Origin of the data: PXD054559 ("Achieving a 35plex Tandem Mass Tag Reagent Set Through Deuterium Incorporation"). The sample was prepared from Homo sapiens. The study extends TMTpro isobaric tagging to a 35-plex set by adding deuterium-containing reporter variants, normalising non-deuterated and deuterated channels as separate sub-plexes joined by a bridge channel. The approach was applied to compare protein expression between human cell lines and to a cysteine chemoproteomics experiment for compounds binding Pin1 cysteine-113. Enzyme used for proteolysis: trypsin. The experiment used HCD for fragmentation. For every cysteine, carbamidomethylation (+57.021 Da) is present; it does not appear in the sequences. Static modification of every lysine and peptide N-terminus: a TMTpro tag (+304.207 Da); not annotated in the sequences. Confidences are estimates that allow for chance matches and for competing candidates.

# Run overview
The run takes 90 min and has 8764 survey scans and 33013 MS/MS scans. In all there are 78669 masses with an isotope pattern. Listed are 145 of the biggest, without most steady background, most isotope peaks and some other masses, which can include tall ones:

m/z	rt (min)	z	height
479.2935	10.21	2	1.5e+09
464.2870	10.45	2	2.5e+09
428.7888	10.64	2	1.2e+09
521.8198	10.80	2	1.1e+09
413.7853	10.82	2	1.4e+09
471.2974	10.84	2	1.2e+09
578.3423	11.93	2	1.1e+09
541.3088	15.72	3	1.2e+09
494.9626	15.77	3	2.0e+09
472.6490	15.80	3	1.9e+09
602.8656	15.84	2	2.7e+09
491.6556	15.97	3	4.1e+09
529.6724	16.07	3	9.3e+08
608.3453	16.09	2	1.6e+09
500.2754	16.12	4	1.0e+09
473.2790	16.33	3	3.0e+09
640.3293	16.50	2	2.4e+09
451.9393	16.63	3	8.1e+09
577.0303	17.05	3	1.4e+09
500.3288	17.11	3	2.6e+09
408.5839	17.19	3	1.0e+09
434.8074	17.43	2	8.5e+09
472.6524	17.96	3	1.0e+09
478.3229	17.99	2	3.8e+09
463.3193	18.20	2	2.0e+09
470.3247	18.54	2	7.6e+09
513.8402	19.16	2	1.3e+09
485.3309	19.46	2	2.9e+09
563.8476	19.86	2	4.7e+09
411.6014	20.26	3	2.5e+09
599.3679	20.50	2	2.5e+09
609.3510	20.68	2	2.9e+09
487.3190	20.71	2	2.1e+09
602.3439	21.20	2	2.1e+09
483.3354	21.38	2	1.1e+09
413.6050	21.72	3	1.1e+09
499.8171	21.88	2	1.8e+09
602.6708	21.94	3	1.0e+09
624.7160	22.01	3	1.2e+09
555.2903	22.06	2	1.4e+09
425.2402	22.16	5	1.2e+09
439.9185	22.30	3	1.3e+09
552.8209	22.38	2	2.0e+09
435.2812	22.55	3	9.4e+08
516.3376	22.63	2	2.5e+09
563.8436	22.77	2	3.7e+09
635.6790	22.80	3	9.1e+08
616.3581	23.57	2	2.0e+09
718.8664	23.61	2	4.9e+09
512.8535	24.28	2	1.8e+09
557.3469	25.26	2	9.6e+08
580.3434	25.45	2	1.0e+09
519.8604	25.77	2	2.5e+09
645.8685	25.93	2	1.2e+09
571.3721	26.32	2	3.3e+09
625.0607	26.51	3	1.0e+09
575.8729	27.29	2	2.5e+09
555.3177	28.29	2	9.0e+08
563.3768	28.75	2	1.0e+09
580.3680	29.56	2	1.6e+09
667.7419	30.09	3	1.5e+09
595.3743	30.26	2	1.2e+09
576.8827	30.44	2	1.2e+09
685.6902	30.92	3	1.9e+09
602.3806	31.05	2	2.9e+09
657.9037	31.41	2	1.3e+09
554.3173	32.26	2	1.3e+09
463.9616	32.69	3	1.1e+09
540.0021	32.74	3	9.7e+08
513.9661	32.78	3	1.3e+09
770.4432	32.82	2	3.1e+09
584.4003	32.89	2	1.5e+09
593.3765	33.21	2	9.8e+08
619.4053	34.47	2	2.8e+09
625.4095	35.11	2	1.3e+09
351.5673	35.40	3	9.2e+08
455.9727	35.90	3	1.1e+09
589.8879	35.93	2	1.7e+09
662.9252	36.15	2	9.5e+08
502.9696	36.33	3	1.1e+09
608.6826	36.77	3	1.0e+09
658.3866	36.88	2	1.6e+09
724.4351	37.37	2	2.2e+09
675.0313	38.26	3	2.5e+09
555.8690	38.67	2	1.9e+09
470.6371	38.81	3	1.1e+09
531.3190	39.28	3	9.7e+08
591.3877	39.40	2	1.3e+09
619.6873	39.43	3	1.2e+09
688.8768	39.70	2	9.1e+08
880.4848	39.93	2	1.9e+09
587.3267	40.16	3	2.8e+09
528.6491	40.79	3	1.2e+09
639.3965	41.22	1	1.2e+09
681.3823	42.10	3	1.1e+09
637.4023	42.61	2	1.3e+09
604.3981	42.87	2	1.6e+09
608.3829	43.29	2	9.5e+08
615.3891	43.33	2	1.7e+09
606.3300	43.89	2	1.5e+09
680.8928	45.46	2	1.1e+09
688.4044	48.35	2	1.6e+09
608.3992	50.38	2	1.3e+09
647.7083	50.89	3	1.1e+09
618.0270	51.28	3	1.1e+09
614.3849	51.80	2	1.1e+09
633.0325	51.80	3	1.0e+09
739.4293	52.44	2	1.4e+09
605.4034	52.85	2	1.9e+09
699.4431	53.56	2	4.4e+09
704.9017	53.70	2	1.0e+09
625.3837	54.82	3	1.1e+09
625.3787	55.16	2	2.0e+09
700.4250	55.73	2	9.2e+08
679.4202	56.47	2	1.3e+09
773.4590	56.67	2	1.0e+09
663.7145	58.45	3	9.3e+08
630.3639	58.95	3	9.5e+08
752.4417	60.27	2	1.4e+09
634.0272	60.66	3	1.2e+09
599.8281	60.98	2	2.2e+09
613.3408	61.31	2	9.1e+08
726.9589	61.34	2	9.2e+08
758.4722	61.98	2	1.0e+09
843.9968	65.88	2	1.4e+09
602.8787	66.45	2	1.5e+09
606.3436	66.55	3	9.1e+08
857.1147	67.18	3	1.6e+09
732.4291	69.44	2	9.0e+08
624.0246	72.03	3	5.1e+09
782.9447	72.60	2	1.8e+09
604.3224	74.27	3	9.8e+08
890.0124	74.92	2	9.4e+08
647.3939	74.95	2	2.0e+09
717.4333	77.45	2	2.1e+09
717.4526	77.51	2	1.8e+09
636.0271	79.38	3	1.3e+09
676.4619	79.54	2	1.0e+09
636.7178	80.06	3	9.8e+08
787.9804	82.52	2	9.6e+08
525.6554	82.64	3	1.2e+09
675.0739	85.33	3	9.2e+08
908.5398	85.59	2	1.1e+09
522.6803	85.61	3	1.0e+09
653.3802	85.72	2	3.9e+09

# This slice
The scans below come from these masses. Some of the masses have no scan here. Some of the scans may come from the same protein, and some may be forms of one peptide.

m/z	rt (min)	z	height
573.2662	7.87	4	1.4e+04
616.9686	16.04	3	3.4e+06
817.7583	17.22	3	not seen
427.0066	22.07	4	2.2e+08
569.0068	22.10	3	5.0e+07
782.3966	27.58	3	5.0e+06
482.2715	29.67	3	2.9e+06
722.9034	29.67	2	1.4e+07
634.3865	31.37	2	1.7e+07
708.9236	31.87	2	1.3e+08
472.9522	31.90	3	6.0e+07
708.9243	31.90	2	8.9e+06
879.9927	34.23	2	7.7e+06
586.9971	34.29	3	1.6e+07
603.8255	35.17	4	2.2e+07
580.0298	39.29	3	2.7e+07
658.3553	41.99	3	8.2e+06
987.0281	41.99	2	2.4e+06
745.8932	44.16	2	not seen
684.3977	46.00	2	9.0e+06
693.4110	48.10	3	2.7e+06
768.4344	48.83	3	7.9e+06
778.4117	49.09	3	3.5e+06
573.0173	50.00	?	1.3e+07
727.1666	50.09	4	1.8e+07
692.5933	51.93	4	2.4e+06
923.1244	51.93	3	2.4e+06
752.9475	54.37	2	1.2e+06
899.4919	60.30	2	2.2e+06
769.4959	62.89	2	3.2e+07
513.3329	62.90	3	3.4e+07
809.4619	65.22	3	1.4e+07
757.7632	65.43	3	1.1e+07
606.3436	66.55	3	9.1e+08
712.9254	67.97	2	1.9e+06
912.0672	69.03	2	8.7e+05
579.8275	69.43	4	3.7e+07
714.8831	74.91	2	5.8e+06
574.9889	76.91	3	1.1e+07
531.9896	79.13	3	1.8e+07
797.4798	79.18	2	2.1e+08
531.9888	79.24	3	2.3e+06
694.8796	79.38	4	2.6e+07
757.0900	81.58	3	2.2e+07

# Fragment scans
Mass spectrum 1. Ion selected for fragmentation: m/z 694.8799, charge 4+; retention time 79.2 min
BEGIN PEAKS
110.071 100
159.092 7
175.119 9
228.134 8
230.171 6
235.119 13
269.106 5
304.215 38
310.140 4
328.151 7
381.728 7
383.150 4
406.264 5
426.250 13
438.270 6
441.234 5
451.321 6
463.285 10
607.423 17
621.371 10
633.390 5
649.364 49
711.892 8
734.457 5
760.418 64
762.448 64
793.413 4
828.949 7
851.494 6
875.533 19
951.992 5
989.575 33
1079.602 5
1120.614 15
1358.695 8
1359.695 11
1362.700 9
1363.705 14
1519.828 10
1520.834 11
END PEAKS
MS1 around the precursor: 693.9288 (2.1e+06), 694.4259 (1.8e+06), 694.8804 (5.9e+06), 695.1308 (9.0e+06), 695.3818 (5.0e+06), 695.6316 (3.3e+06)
Best hit: TGWLINMHPTEILDEDKR - high
Assignments:
175.12: y1
607.42: y2
304.22: y2^2+
851.49: y4
426.25: y4^2+
1079.60: y6
711.89: y9^2+
1519.83: y10
760.42: y10^2+
828.95: y11^2+
406.26: b1
463.29: b2
649.36: b3
762.45: b4
875.53: b5
989.58: b6
1120.61: b7
621.37: a3
734.46: a4
228.13: int. IN
235.12: int. HP
269.11: int. MH
310.14: int. PTE-H2O
328.15: int. PTE
383.15: int. NMH
441.23: int. PTEI
110.07: imm(H)
159.09: imm(W)
1520.83: y10 13C

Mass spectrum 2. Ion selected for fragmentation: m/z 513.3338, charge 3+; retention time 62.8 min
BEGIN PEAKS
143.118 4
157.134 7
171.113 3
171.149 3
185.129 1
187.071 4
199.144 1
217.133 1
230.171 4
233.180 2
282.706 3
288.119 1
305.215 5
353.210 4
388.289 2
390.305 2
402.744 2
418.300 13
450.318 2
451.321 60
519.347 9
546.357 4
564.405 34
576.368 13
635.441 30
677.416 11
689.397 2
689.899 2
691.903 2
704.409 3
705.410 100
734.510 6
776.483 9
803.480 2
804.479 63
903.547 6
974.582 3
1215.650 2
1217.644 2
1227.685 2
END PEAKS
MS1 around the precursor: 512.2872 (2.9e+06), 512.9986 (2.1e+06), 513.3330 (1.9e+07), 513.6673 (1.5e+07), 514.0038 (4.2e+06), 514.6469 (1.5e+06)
Best hit: LTGEVVALK - high
Assignments:
451.32: y1
564.41: y2
282.71: y2^2+
635.44: y3
734.51: y4
418.30: b1
519.35: b2
576.37: b3
705.41: b4
804.48: b5
903.55: b6
974.58: b7
390.31: a1
677.42: a4
776.48: a5
143.12: int. VA-CO
157.13: int. AL-CO
171.11: int. VA
171.15: int. VV-CO
185.13: int. AL
187.07: int. GE
199.14: int. VV
288.12: int. TGE
305.22: whole tag

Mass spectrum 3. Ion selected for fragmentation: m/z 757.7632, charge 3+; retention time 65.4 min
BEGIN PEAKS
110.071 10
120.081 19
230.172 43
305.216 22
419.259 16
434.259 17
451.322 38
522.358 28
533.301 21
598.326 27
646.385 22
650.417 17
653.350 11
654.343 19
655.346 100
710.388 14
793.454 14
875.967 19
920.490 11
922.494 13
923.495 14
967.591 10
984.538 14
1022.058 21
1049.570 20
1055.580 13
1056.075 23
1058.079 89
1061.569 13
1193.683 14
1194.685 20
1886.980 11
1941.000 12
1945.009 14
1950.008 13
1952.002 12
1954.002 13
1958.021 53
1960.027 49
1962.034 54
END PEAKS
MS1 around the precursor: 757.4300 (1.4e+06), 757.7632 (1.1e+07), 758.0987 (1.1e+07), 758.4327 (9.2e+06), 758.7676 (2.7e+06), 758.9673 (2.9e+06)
Best hit: NNLFERPEGFLQAK - high
Assignments:
451.32: y1
522.36: y2
650.42: y3
967.59: y6
1193.68: y8
419.26: b1
533.30: b2
646.39: b3
793.45: b4
922.49: b5
1061.57: b6-NH3
120.08: imm(F)
305.22: whole tag
923.50: b5 13C
1194.69: y8 13C

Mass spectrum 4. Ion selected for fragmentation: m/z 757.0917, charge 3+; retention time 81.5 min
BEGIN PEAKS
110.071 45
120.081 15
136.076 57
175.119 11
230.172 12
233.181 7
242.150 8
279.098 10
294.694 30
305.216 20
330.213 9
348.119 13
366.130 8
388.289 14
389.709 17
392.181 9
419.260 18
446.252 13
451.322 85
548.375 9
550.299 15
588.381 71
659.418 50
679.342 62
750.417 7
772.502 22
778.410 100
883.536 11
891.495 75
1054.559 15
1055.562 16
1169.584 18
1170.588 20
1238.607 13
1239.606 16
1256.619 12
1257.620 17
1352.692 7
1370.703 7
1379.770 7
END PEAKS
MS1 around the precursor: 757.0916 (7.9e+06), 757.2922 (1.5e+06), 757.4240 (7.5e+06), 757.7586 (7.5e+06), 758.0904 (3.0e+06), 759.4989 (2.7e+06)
Best hit: NMEVLYDSLQLAHK - high
Assignments:
451.32: y1
588.38: y2
294.69: y2^2+
659.42: y3
330.21: y3^2+
772.50: y4
419.26: b1
550.30: b2
679.34: b3
778.41: b4
891.50: b5
1054.56: b6
1169.58: b7
1256.62: b8
883.54: y5-NH3
1238.61: b8-H2O
750.42: a4
242.15: int. LQ
279.10: int. YD
348.12: int. YDS-H2O
366.13: int. YDS
392.18: int. LYD
110.07: imm(H)
136.08: imm(Y)
305.22: whole tag
1055.56: b6 13C
1170.59: b7 13C
1239.61: b8-H2O 13C
1257.62: b8 13C

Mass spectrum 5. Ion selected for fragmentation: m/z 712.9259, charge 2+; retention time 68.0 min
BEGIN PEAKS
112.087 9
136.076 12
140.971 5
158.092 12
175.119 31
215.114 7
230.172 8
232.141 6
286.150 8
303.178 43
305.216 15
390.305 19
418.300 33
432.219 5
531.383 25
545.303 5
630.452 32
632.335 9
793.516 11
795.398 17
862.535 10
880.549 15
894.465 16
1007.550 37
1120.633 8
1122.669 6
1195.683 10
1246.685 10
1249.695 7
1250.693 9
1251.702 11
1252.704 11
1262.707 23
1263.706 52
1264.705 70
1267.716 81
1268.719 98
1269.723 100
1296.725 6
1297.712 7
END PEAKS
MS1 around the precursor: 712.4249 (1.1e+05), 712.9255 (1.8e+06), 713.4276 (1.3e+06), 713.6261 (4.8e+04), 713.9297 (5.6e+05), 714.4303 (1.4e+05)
Best hit: ILVYSLEAGR - high
Assignments:
175.12: y1
232.14: y2
303.18: y3
432.22: y4
545.30: y5
632.34: y6
795.40: y7
894.47: y8
1007.55: y9
418.30: b1
531.38: b2
630.45: b3
793.52: b4
880.55: b5
1122.67: b7
158.09: y1-NH3
215.11: y2-NH3
286.15: y3-NH3
862.54: b5-H2O
390.31: a1
112.09: imm(R-NH3)
136.08: imm(Y)
305.22: whole tag

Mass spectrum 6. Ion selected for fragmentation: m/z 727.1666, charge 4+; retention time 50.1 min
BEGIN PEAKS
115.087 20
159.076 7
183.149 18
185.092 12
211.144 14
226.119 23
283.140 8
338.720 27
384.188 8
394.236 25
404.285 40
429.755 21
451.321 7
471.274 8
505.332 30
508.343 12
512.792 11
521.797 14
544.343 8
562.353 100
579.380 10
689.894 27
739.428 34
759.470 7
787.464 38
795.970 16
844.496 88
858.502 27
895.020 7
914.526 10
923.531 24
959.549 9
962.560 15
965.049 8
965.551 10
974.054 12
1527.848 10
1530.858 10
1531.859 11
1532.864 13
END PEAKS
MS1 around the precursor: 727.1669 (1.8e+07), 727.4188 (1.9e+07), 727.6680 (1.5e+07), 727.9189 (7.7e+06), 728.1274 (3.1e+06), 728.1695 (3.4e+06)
Best hit: unassigned

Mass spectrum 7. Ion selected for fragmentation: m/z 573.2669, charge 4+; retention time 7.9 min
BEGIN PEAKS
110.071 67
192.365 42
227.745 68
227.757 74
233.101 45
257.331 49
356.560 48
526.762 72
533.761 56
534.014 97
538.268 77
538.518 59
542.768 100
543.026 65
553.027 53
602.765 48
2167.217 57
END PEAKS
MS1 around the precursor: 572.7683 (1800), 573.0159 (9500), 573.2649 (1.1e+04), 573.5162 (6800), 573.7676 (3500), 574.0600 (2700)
Best hit: no reliable match

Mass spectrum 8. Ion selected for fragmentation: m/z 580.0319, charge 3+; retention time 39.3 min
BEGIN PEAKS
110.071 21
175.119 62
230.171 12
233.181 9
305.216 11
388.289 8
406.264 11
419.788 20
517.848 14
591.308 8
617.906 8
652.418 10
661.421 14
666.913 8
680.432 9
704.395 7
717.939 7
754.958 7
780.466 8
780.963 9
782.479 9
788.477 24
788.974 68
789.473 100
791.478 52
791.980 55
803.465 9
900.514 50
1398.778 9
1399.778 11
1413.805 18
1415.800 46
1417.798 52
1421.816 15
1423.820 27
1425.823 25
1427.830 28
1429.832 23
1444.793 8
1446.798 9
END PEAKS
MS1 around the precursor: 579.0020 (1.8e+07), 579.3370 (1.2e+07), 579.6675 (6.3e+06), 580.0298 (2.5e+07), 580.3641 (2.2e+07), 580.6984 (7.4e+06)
Best hit: TKPVLSSLER - high
Assignments:
175.12: y1
591.31: y5
704.40: y6
803.47: y7
900.51: y8
666.91: y9^2+
406.26: b1
419.79: b2^2+
517.85: b4^2+
617.91: b6^2+
661.42: b7^2+
782.48: b9^2+
652.42: b7-H2O^2+
305.22: whole tag

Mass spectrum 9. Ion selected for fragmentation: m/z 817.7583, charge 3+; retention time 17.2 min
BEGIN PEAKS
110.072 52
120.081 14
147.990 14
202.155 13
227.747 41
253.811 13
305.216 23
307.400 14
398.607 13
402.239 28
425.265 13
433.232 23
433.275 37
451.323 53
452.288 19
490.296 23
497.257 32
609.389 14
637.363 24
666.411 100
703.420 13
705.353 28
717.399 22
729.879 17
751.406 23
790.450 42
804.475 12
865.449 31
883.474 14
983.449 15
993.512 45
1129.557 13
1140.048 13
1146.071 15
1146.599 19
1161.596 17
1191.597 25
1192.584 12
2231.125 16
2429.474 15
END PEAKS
Best hit: QGFNNQPAVSGDEHGSAK - high
Assignments:
451.32: y1
609.39: y3
666.41: y4
402.24: y5^2+
1191.60: y9
729.88: y12^2+
433.28: b1
490.30: b2
637.36: b3
751.41: b4
865.45: b5
993.51: b6
1161.60: b8
110.07: imm(H)
120.08: imm(F)
305.22: whole tag

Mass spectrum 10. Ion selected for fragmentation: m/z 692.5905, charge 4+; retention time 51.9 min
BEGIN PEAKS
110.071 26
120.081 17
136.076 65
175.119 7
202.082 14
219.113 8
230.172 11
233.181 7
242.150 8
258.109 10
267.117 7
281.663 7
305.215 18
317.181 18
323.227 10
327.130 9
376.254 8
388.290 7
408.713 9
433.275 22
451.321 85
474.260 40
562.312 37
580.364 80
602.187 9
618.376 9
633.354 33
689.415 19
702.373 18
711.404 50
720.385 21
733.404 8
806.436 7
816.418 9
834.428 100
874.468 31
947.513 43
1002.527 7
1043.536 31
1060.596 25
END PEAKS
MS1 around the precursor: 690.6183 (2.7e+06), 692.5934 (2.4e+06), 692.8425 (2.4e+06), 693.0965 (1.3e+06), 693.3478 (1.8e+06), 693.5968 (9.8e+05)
Best hit: QEASNLLQESNCSQYMEK - fairly high
Assignments:
451.32: y1
580.36: y2
711.40: y3
874.47: y4
1002.53: y5
433.28: b1
562.31: b2
633.35: b3
720.39: b4
834.43: b5
947.51: b6
1060.60: b7
702.37: b4-H2O
816.42: b5-H2O
806.44: a5
202.08: int. SN
242.15: int. LQ
258.11: int. QE
136.08: imm(Y)
305.22: whole tag

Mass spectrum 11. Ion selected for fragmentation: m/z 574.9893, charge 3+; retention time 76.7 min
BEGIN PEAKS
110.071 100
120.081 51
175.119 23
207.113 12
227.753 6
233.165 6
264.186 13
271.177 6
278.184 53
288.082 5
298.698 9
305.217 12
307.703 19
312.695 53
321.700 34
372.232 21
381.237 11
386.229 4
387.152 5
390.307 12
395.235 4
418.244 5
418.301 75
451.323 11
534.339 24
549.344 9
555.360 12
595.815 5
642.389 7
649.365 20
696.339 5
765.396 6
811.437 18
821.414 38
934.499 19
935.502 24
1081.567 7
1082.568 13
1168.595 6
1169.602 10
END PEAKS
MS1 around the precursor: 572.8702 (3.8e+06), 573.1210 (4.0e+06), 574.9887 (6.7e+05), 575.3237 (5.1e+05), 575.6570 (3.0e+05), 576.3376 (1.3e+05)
Best hit: LHSFLGDDVFLR - high
Assignments:
175.12: y1
534.34: y4
649.37: y5
821.41: y7
934.50: y8
1081.57: y9
1168.60: y10
418.30: b1
555.36: b2
278.18: b2^2+
642.39: b3
321.70: b3^2+
395.24: b4^2+
271.18: y2-NH3
418.24: y3-NH3
312.70: b3-H2O^2+
386.23: b4-H2O^2+
390.31: a1
288.08: int. GDD
387.15: int. GDDV
110.07: imm(H)
120.08: imm(F)
305.22: whole tag

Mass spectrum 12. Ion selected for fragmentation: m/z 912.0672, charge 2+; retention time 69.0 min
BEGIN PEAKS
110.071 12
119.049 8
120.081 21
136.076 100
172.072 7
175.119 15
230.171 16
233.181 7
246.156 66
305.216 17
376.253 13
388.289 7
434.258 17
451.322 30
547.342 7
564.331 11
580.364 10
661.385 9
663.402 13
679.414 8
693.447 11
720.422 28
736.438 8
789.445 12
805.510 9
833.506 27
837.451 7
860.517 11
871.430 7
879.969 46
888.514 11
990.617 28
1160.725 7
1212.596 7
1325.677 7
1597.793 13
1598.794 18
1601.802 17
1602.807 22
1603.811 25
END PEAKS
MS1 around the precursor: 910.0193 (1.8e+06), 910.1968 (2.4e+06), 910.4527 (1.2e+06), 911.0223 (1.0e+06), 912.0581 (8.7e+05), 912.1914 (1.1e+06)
Best hit: ASTVGLPTVLEK - fairly high
Assignments:
451.32: y1
580.36: y2
693.45: y3
990.62: y6
1160.73: y8
376.25: b1
564.33: b3
663.40: b4
720.42: b5
833.51: b6
805.51: a6
305.22: whole tag

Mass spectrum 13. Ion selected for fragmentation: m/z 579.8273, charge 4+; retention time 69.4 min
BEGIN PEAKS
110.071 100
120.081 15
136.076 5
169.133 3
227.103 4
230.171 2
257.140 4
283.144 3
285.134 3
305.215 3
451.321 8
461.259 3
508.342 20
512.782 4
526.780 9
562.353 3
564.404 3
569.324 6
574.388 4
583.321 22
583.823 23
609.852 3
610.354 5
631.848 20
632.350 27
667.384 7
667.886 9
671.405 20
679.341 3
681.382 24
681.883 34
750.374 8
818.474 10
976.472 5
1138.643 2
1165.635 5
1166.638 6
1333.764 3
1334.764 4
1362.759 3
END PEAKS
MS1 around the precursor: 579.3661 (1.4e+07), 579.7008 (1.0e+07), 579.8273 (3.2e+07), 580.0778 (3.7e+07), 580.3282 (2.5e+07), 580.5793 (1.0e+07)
Best hit: SRPEFMLPVHFYGK - high
Assignments:
451.32: y1
508.34: y2
671.41: y3
818.47: y4
461.26: b5^2+
526.78: b6^2+
1165.64: b7
583.32: b7^2+
631.85: b8^2+
681.38: b9^2+
227.10: int. PE
257.14: int. HF-CO
285.13: int. HF
110.07: imm(H)
120.08: imm(F)
136.08: imm(Y)
305.22: whole tag
583.82: b7^2+ 13C
632.35: b8^2+ 13C
681.88: b9^2+ 13C
1166.64: b7 13C

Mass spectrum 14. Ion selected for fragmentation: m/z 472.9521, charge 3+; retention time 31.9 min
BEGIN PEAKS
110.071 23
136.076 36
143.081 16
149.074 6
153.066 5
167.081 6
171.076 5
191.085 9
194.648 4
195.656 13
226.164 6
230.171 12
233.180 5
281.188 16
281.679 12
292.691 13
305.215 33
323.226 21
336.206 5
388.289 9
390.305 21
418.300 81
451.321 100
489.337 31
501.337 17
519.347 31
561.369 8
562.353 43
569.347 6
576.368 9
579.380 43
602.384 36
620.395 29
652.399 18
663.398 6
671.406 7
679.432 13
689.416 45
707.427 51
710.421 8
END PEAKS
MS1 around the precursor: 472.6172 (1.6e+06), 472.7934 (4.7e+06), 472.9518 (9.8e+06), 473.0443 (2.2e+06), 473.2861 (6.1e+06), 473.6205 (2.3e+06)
Best hit: ITTSMQK - high
Assignments:
451.32: y1
226.16: y1^2+
579.38: y2
710.42: y3
418.30: b1
519.35: b2
620.40: b3
707.43: b4
561.37: y2-H2O
562.35: y2-NH3
281.68: y2-NH3^2+
501.34: b2-H2O
602.38: b3-H2O
689.42: b4-H2O
390.31: a1
679.43: a4
305.22: whole tag

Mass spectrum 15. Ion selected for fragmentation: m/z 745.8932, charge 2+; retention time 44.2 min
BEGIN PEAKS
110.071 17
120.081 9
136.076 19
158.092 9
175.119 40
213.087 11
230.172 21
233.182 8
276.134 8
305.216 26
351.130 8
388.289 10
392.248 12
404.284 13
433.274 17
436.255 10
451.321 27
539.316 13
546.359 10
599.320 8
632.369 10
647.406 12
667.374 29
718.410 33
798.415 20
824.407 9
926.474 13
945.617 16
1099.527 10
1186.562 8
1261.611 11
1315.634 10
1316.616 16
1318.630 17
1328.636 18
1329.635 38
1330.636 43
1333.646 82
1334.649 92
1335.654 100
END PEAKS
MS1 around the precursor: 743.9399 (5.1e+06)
Best hit: SFQMQYNLR - high
Assignments:
175.12: y1
824.41: y6
1099.53: y8
392.25: b1
539.32: b2
667.37: b3
798.42: b4
926.47: b5
158.09: y1-NH3
1186.56: b7-NH3
120.08: imm(F)
136.08: imm(Y)
305.22: whole tag

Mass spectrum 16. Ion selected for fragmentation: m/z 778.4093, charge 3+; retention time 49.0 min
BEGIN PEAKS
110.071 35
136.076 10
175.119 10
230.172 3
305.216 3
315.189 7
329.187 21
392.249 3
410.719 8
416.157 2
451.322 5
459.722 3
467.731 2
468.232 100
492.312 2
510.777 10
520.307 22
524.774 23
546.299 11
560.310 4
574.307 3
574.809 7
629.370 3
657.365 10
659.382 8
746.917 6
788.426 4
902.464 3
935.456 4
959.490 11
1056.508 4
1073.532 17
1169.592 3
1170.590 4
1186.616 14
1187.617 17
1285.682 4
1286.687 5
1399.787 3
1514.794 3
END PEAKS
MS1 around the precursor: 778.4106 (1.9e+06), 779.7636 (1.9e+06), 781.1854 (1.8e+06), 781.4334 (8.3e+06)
Best hit: SQHYDLVLNGNEIGGGSIR - high
Assignments:
175.12: y1
546.30: y6
659.38: y7
788.43: y8
902.46: y9
959.49: y10
1073.53: y11
1186.62: y12
1285.68: y13
392.25: b1
520.31: b2
657.37: b3
329.19: b3^2+
410.72: b4^2+
935.46: b5
468.23: b5^2+
524.77: b6^2+
574.31: b7^2+
1056.51: y11-NH3
1169.59: y12-NH3
459.72: b5-NH3^2+
492.31: a2
629.37: a3
416.16: int. HYD
110.07: imm(H)
136.08: imm(Y)
305.22: whole tag
1170.59: y12-NH3 13C
1187.62: y12 13C
1286.69: y13 13C

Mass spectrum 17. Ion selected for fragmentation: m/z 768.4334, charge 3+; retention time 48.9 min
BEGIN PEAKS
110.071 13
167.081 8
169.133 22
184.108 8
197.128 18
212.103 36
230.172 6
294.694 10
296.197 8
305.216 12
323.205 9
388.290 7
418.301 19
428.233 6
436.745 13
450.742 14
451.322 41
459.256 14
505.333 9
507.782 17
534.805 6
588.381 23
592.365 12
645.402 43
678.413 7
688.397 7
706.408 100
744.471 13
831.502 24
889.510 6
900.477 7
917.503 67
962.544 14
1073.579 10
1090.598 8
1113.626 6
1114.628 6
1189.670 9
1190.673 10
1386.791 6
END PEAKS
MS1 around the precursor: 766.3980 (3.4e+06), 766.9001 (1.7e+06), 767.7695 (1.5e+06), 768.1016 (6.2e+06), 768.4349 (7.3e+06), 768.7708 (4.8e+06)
Best hit: ISSNPNPVVQMSVGHK with an M+1 precursor - fairly high
Assignments:
451.32: y1
588.38: y2
294.69: y2^2+
645.40: y3
323.21: y3^2+
744.47: y4
831.50: y5
962.54: y6
1090.60: y7
1189.67: y8
418.30: b1
505.33: b2
592.37: b3
706.41: b4
917.50: b6
1113.63: b8
1073.58: y7-NH3
688.40: b4-H2O
900.48: b6-NH3
678.41: a4
889.51: a6
169.13: int. PV-CO
184.11: int. NP-CO
197.13: int. PV
212.10: int. NP
296.20: int. PVV
110.07: imm(H)
305.22: whole tag
1114.63: b8 13C
1190.67: y8 13C

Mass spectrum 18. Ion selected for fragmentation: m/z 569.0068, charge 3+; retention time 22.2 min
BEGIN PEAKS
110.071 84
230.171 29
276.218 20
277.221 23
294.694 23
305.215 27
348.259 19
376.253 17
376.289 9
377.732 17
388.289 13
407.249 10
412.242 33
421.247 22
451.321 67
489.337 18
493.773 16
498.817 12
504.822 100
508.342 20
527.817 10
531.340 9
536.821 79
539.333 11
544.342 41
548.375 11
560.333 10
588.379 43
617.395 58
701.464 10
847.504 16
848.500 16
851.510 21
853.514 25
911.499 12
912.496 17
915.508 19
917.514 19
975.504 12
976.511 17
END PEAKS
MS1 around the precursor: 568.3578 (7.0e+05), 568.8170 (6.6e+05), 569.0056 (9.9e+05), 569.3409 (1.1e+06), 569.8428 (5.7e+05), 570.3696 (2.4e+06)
Best hit: ALQHSYLHK - high
Assignments:
451.32: y1
588.38: y2
294.69: y2^2+
701.46: y3
376.25: b1
489.34: b2
617.40: b3
377.73: b4^2+
421.25: b5^2+
847.50: y4-NH3
412.24: b5-H2O^2+
493.77: b6-H2O^2+
348.26: a1
110.07: imm(H)
305.22: whole tag
848.50: y4-NH3 13C

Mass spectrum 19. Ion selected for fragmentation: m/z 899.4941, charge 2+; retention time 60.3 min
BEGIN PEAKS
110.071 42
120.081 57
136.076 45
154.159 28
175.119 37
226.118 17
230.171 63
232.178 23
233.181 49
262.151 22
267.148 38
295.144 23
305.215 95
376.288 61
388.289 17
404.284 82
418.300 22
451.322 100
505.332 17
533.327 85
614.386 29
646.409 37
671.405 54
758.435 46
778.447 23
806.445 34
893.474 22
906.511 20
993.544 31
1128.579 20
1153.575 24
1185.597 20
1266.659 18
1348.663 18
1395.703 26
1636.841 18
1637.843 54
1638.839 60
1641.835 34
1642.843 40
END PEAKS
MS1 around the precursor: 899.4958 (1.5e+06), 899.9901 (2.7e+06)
Best hit: VELCSFSGYK - high
Assignments:
451.32: y1
614.39: y2
671.41: y3
758.44: y4
404.28: b1
533.33: b2
646.41: b3
806.45: b4
893.47: b5
376.29: a1
505.33: a2
778.45: a4
120.08: imm(F)
136.08: imm(Y)
305.22: whole tag

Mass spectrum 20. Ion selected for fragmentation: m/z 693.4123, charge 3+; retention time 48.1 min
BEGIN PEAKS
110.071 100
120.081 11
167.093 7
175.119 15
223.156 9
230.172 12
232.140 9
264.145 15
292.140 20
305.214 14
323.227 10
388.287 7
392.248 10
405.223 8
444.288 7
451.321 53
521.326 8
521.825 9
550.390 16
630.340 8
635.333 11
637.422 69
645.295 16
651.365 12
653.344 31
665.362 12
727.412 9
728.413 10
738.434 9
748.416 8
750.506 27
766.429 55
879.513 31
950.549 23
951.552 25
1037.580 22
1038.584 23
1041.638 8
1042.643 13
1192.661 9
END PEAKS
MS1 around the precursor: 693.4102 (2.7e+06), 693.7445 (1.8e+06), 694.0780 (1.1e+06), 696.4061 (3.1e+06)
Best hit: SSSSLLASPGHISVK - high
Assignments:
451.32: y1
550.39: y2
637.42: y3
750.51: y4
444.29: y5^2+
1041.64: y7
521.33: y7^2+
392.25: b1
653.34: b4
766.43: b5
879.51: b6
950.55: b7
1037.58: b8
635.33: b4-H2O
748.42: b5-H2O
738.43: a5
292.14: int. PGH
405.22: int. PGHI
110.07: imm(H)
305.21: whole tag
521.83: y7^2+ 13C
951.55: b7 13C
1038.58: b8 13C

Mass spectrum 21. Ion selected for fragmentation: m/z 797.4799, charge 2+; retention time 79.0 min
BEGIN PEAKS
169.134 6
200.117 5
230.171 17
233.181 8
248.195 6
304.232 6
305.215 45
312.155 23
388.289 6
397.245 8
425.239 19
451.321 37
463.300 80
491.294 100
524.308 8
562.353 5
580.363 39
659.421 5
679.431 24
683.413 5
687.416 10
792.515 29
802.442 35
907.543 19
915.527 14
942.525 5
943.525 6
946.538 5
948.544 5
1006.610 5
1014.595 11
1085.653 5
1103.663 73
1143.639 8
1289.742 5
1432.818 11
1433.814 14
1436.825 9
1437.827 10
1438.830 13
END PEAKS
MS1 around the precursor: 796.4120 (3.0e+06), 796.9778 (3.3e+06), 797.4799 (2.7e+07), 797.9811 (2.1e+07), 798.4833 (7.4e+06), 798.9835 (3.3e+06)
Best hit: WPVDLVEK - high
Assignments:
451.32: y1
580.36: y2
679.43: y3
792.52: y4
907.54: y5
1006.61: y6
1103.66: y7
491.29: b1
687.42: b3
802.44: b4
915.53: b5
1014.60: b6
1143.64: b7
562.35: y2-H2O
1085.65: y7-H2O
463.30: a1
659.42: a3
312.16: int. PVD
425.24: int. PVDL
524.31: int. PVDLV
305.22: whole tag

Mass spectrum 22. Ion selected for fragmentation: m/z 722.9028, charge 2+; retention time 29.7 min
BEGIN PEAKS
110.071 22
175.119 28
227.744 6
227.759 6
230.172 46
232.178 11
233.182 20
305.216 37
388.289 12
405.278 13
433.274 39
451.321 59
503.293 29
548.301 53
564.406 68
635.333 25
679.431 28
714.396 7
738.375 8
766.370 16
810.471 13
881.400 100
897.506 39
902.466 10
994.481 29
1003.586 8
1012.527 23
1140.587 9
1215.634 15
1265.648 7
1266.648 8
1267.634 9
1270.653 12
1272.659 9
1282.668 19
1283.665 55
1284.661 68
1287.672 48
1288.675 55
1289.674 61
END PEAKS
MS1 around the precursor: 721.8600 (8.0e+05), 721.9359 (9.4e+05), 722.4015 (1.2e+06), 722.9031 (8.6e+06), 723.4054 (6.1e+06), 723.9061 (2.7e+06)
Best hit: QDSMDLK - high
Assignments:
451.32: y1
564.41: y2
679.43: y3
810.47: y4
897.51: y5
1012.53: y6
433.27: b1
548.30: b2
635.33: b3
766.37: b4
881.40: b5
994.48: b6
405.28: a1
738.38: a4
714.40: precursor-NH3^2+
305.22: whole tag

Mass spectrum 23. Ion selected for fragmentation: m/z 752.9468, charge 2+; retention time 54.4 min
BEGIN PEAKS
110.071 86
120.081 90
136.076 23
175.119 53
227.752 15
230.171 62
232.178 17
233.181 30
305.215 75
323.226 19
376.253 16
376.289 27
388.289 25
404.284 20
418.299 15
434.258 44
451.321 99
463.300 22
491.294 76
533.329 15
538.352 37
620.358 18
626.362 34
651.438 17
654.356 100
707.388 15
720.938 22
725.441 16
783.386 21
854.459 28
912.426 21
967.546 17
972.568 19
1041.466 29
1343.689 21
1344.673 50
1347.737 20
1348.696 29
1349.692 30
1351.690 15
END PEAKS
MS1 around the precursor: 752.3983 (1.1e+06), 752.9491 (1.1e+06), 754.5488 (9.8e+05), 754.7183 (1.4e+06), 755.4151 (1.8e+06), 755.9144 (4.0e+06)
Best hit: EVSSFLSK - high
Assignments:
451.32: y1
538.35: y2
651.44: y3
972.57: y6
434.26: b1
533.33: b2
620.36: b3
707.39: b4
854.46: b5
967.55: b6
120.08: imm(F)
305.22: whole tag

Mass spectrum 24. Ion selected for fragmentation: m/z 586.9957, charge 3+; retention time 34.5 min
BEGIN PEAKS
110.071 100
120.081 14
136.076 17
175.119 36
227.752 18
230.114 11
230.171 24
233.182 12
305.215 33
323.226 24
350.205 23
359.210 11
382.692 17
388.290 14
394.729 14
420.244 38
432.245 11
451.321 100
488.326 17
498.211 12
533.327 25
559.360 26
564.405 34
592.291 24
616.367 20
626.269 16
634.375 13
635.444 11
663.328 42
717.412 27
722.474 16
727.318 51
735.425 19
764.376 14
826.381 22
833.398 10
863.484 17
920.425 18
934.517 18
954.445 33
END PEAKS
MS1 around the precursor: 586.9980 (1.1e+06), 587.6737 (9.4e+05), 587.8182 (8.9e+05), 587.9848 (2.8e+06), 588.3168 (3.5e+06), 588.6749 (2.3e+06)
Best hit: DDGATSSVSALK - high
Assignments:
451.32: y1
564.41: y2
635.44: y3
722.47: y4
420.24: b1
592.29: b3
663.33: b4
764.38: b5
833.40: b6-H2O
920.43: b7-H2O
230.11: int. GAT
305.22: whole tag

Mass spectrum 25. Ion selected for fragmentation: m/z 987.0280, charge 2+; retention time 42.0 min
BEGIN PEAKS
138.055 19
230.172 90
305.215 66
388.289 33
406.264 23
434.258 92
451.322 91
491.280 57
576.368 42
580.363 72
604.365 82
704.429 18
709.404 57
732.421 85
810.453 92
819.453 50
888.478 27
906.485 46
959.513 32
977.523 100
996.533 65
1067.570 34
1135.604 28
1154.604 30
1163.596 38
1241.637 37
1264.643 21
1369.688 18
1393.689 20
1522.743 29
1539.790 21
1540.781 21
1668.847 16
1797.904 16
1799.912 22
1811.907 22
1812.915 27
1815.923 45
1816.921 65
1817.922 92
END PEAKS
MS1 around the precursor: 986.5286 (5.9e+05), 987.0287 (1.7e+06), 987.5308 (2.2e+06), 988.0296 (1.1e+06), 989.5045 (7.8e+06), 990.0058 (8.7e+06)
Best hit: EGLQSSAWTEEK - high
Assignments:
451.32: y1
580.36: y2
709.40: y3
810.45: y4
996.53: y5
1067.57: y6
1154.60: y7
1241.64: y8
1369.69: y9
1539.79: y11
434.26: b1
491.28: b2
604.37: b3
732.42: b4
819.45: b5
906.49: b6
977.52: b7
1163.60: b8
1264.64: b9
1393.69: b10
1522.74: b11
888.48: b6-H2O
959.51: b7-H2O
406.26: a1
576.37: a3
704.43: a4
1135.60: a8
305.22: whole tag
1540.78: y11 13C

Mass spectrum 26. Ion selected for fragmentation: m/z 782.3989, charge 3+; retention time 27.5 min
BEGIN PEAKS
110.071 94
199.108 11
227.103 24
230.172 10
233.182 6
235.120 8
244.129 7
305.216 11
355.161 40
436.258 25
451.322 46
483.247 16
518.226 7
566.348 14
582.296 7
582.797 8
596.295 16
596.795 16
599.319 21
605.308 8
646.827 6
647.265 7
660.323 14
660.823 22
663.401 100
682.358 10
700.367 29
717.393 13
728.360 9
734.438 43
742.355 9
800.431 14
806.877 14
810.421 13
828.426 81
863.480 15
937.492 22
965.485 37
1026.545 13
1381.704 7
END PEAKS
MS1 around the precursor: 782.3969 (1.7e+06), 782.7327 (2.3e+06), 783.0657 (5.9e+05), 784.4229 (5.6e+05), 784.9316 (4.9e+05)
Best hit: MYTQHPEQYEAPDK - high
Assignments:
451.32: y1
566.35: y2
663.40: y3
734.44: y4
863.48: y5
1026.55: y6
436.26: b1
599.32: b2
700.37: b3
828.43: b4
965.49: b5
483.25: b5^2+
596.30: b7^2+
660.32: b8^2+
682.36: b3-H2O
810.42: b4-H2O
800.43: a4
937.49: a5
199.11: int. PE-CO
227.10: int. PE
235.12: int. HP
355.16: int. PEQ
518.23: int. PEQY
647.27: int. PEQYE
110.07: imm(H)
305.22: whole tag
596.80: b7^2+ 13C

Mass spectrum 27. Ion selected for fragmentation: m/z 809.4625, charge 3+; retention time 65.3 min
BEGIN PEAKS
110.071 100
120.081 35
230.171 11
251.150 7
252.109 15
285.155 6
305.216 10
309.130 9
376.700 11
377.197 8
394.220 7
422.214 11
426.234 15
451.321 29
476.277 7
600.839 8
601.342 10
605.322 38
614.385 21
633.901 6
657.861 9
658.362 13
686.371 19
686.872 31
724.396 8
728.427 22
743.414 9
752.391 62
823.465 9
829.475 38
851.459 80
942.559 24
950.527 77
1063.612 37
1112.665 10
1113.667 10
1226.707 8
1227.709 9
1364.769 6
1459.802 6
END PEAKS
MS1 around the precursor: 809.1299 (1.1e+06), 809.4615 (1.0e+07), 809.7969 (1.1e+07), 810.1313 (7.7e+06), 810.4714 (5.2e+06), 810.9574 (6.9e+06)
Best hit: GNEFVVIHNGIITNYK - high
Assignments:
451.32: y1
614.39: y2
728.43: y3
829.48: y4
942.56: y5
1112.67: y7
1226.71: y8
476.28: b2
605.32: b3
752.39: b4
851.46: b5
950.53: b6
1063.61: b7
600.84: b8^2+
657.86: b9^2+
686.37: b10^2+
724.40: a4
823.47: a5
251.15: int. IH
252.11: int. HN
285.16: int. NGI
309.13: int. HNG
422.21: int. IHNG
110.07: imm(H)
120.08: imm(F)
305.22: whole tag
601.34: b8^2+ 13C
658.36: b9^2+ 13C
686.87: b10^2+ 13C
1113.67: y7 13C
1227.71: y8 13C

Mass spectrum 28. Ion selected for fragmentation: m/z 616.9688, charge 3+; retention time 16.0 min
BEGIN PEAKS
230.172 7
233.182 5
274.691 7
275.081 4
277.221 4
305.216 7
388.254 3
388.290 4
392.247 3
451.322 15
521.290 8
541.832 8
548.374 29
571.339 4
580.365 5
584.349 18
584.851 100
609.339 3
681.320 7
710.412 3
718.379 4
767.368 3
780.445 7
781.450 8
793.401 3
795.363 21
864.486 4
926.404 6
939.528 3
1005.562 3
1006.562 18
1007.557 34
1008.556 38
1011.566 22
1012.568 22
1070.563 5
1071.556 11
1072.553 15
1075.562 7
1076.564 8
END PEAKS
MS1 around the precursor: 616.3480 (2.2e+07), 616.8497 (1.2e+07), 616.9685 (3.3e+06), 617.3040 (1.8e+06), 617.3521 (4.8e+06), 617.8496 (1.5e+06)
Best hit: SECNMCNTPK - high
Assignments:
451.32: y1
548.37: y2
274.69: y2^2+
392.25: b1
521.29: b2
681.32: b3
795.36: b4
926.40: b5
767.37: a4
305.22: whole tag

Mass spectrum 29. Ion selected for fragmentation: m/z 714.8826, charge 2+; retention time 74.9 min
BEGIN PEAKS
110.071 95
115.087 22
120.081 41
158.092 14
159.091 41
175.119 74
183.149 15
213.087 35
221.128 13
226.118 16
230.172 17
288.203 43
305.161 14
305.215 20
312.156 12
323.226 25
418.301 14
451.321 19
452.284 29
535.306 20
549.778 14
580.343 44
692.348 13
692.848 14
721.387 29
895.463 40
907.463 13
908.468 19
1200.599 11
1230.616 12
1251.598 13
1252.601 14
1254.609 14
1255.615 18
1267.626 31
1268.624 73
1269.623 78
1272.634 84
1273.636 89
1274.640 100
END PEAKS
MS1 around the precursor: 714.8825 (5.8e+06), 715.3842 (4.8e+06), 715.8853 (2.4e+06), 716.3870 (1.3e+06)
Best hit: TEWWVTFR - high
Assignments:
175.12: y1
535.31: b2
721.39: b3
907.46: b4
158.09: y1-NH3
305.16: y2-NH3
120.08: imm(F)
159.09: imm(W)
305.22: whole tag

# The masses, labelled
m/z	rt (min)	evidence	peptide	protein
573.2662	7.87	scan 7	not assigned	-
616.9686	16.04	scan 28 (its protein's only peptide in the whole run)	SECNMCNTPK	ZRANB2 (rests on one peptide)
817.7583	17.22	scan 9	QGFNNQPAVSGDEHGSAK	MED12
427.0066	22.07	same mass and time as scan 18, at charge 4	ALQHSYLHK	CDK4
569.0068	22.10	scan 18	ALQHSYLHK	CDK4
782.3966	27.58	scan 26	MYTQHPEQYEAPDK	TNPO2
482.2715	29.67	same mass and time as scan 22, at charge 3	QDSMDLK	GFPT2
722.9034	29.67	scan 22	QDSMDLK	GFPT2
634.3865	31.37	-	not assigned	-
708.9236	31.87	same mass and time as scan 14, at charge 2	ITTSMQK	CUL2
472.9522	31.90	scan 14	ITTSMQK	CUL2
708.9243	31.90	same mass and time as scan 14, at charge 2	ITTSMQK	CUL2
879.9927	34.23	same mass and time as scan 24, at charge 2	DDGATSSVSALK	POLE
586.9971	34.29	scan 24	DDGATSSVSALK	POLE
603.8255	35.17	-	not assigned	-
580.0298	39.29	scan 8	TKPVLSSLER	MED12
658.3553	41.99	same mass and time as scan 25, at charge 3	EGLQSSAWTEEK	NIN
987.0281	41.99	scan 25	EGLQSSAWTEEK	NIN
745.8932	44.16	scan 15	SFQMQYNLR	DARS2
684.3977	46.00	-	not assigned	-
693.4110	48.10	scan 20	SSSSLLASPGHISVK	ESYT2
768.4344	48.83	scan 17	ISSNPNPVVQMSVGHK with an M+1 precursor	ESYT2
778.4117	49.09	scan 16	SQHYDLVLNGNEIGGGSIR	DARS2
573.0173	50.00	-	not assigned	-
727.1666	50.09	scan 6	not assigned	-
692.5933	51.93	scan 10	QEASNLLQESNCSQYMEK	CUL2
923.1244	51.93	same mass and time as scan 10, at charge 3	QEASNLLQESNCSQYMEK	CUL2
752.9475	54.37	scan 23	EVSSFLSK	POLE
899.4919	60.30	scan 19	VELCSFSGYK	RPL24
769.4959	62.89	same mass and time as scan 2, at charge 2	LTGEVVALK	CDK2
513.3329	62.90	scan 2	LTGEVVALK	CDK2
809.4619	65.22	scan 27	GNEFVVIHNGIITNYK	GFPT2
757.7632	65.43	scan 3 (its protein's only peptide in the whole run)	NNLFERPEGFLQAK	DENND4A (rests on one peptide)
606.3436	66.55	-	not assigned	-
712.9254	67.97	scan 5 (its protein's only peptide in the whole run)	ILVYSLEAGR	FBXW8 (rests on one peptide)
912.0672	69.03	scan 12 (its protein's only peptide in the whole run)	ASTVGLPTVLEK	EHHADH (rests on one peptide)
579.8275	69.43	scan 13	SRPEFMLPVHFYGK	PYGL
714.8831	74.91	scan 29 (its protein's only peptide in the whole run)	TEWWVTFR	SWSAP1 (rests on one peptide)
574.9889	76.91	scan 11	LHSFLGDDVFLR	PYGL
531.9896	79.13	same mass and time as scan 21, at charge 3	WPVDLVEK	PYGL
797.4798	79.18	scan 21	WPVDLVEK	PYGL
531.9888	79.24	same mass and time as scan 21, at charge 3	WPVDLVEK	PYGL
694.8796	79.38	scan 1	TGWLINMHPTEILDEDKR	POLE
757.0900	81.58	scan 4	NMEVLYDSLQLAHK	POLE

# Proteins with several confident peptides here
- Scans 1, 4, 23 and 24: 4 peptides of DNA polymerase epsilon catalytic subunit A (POLE, Q07864). These scans cover residues 22-33, 60-77, 115-122 and 796-809 of its 2286 residues.
- Scans 8 and 9: 2 peptides of Mediator of RNA polymerase II transcription subunit 12 (MED12, Q93074). These scans cover residues 43-60 and 1413-1422 of its 2177 residues.
- Scans 10 and 14: 2 peptides of Cullin-2 (CUL2, Q13617). These scans cover residues 221-238 and 653-659 of its 745 residues.
- Scans 11, 13 and 21: 3 peptides of Glycogen phosphorylase, liver form (PYGL, P06737). These scans cover residues 193-206, 388-395 and 522-533 of its 847 residues.
- Scans 15 and 16: 2 peptides of Aspartate--tRNA ligase, mitochondrial (DARS2, Q6PI48). These scans cover residues 180-188 and 524-542 of its 645 residues.
- Scans 17 and 20: 2 peptides of Extended synaptotagmin-2 (ESYT2, A0FGR8). These scans cover residues 554-569 and 736-750 of its 921 residues.
- Scans 22 and 27: 2 peptides of Glutamine--fructose-6-phosphate aminotransferase [isomerizing] 2 (GFPT2, O94808). These scans cover residues 73-79 and 112-127 of its 682 residues.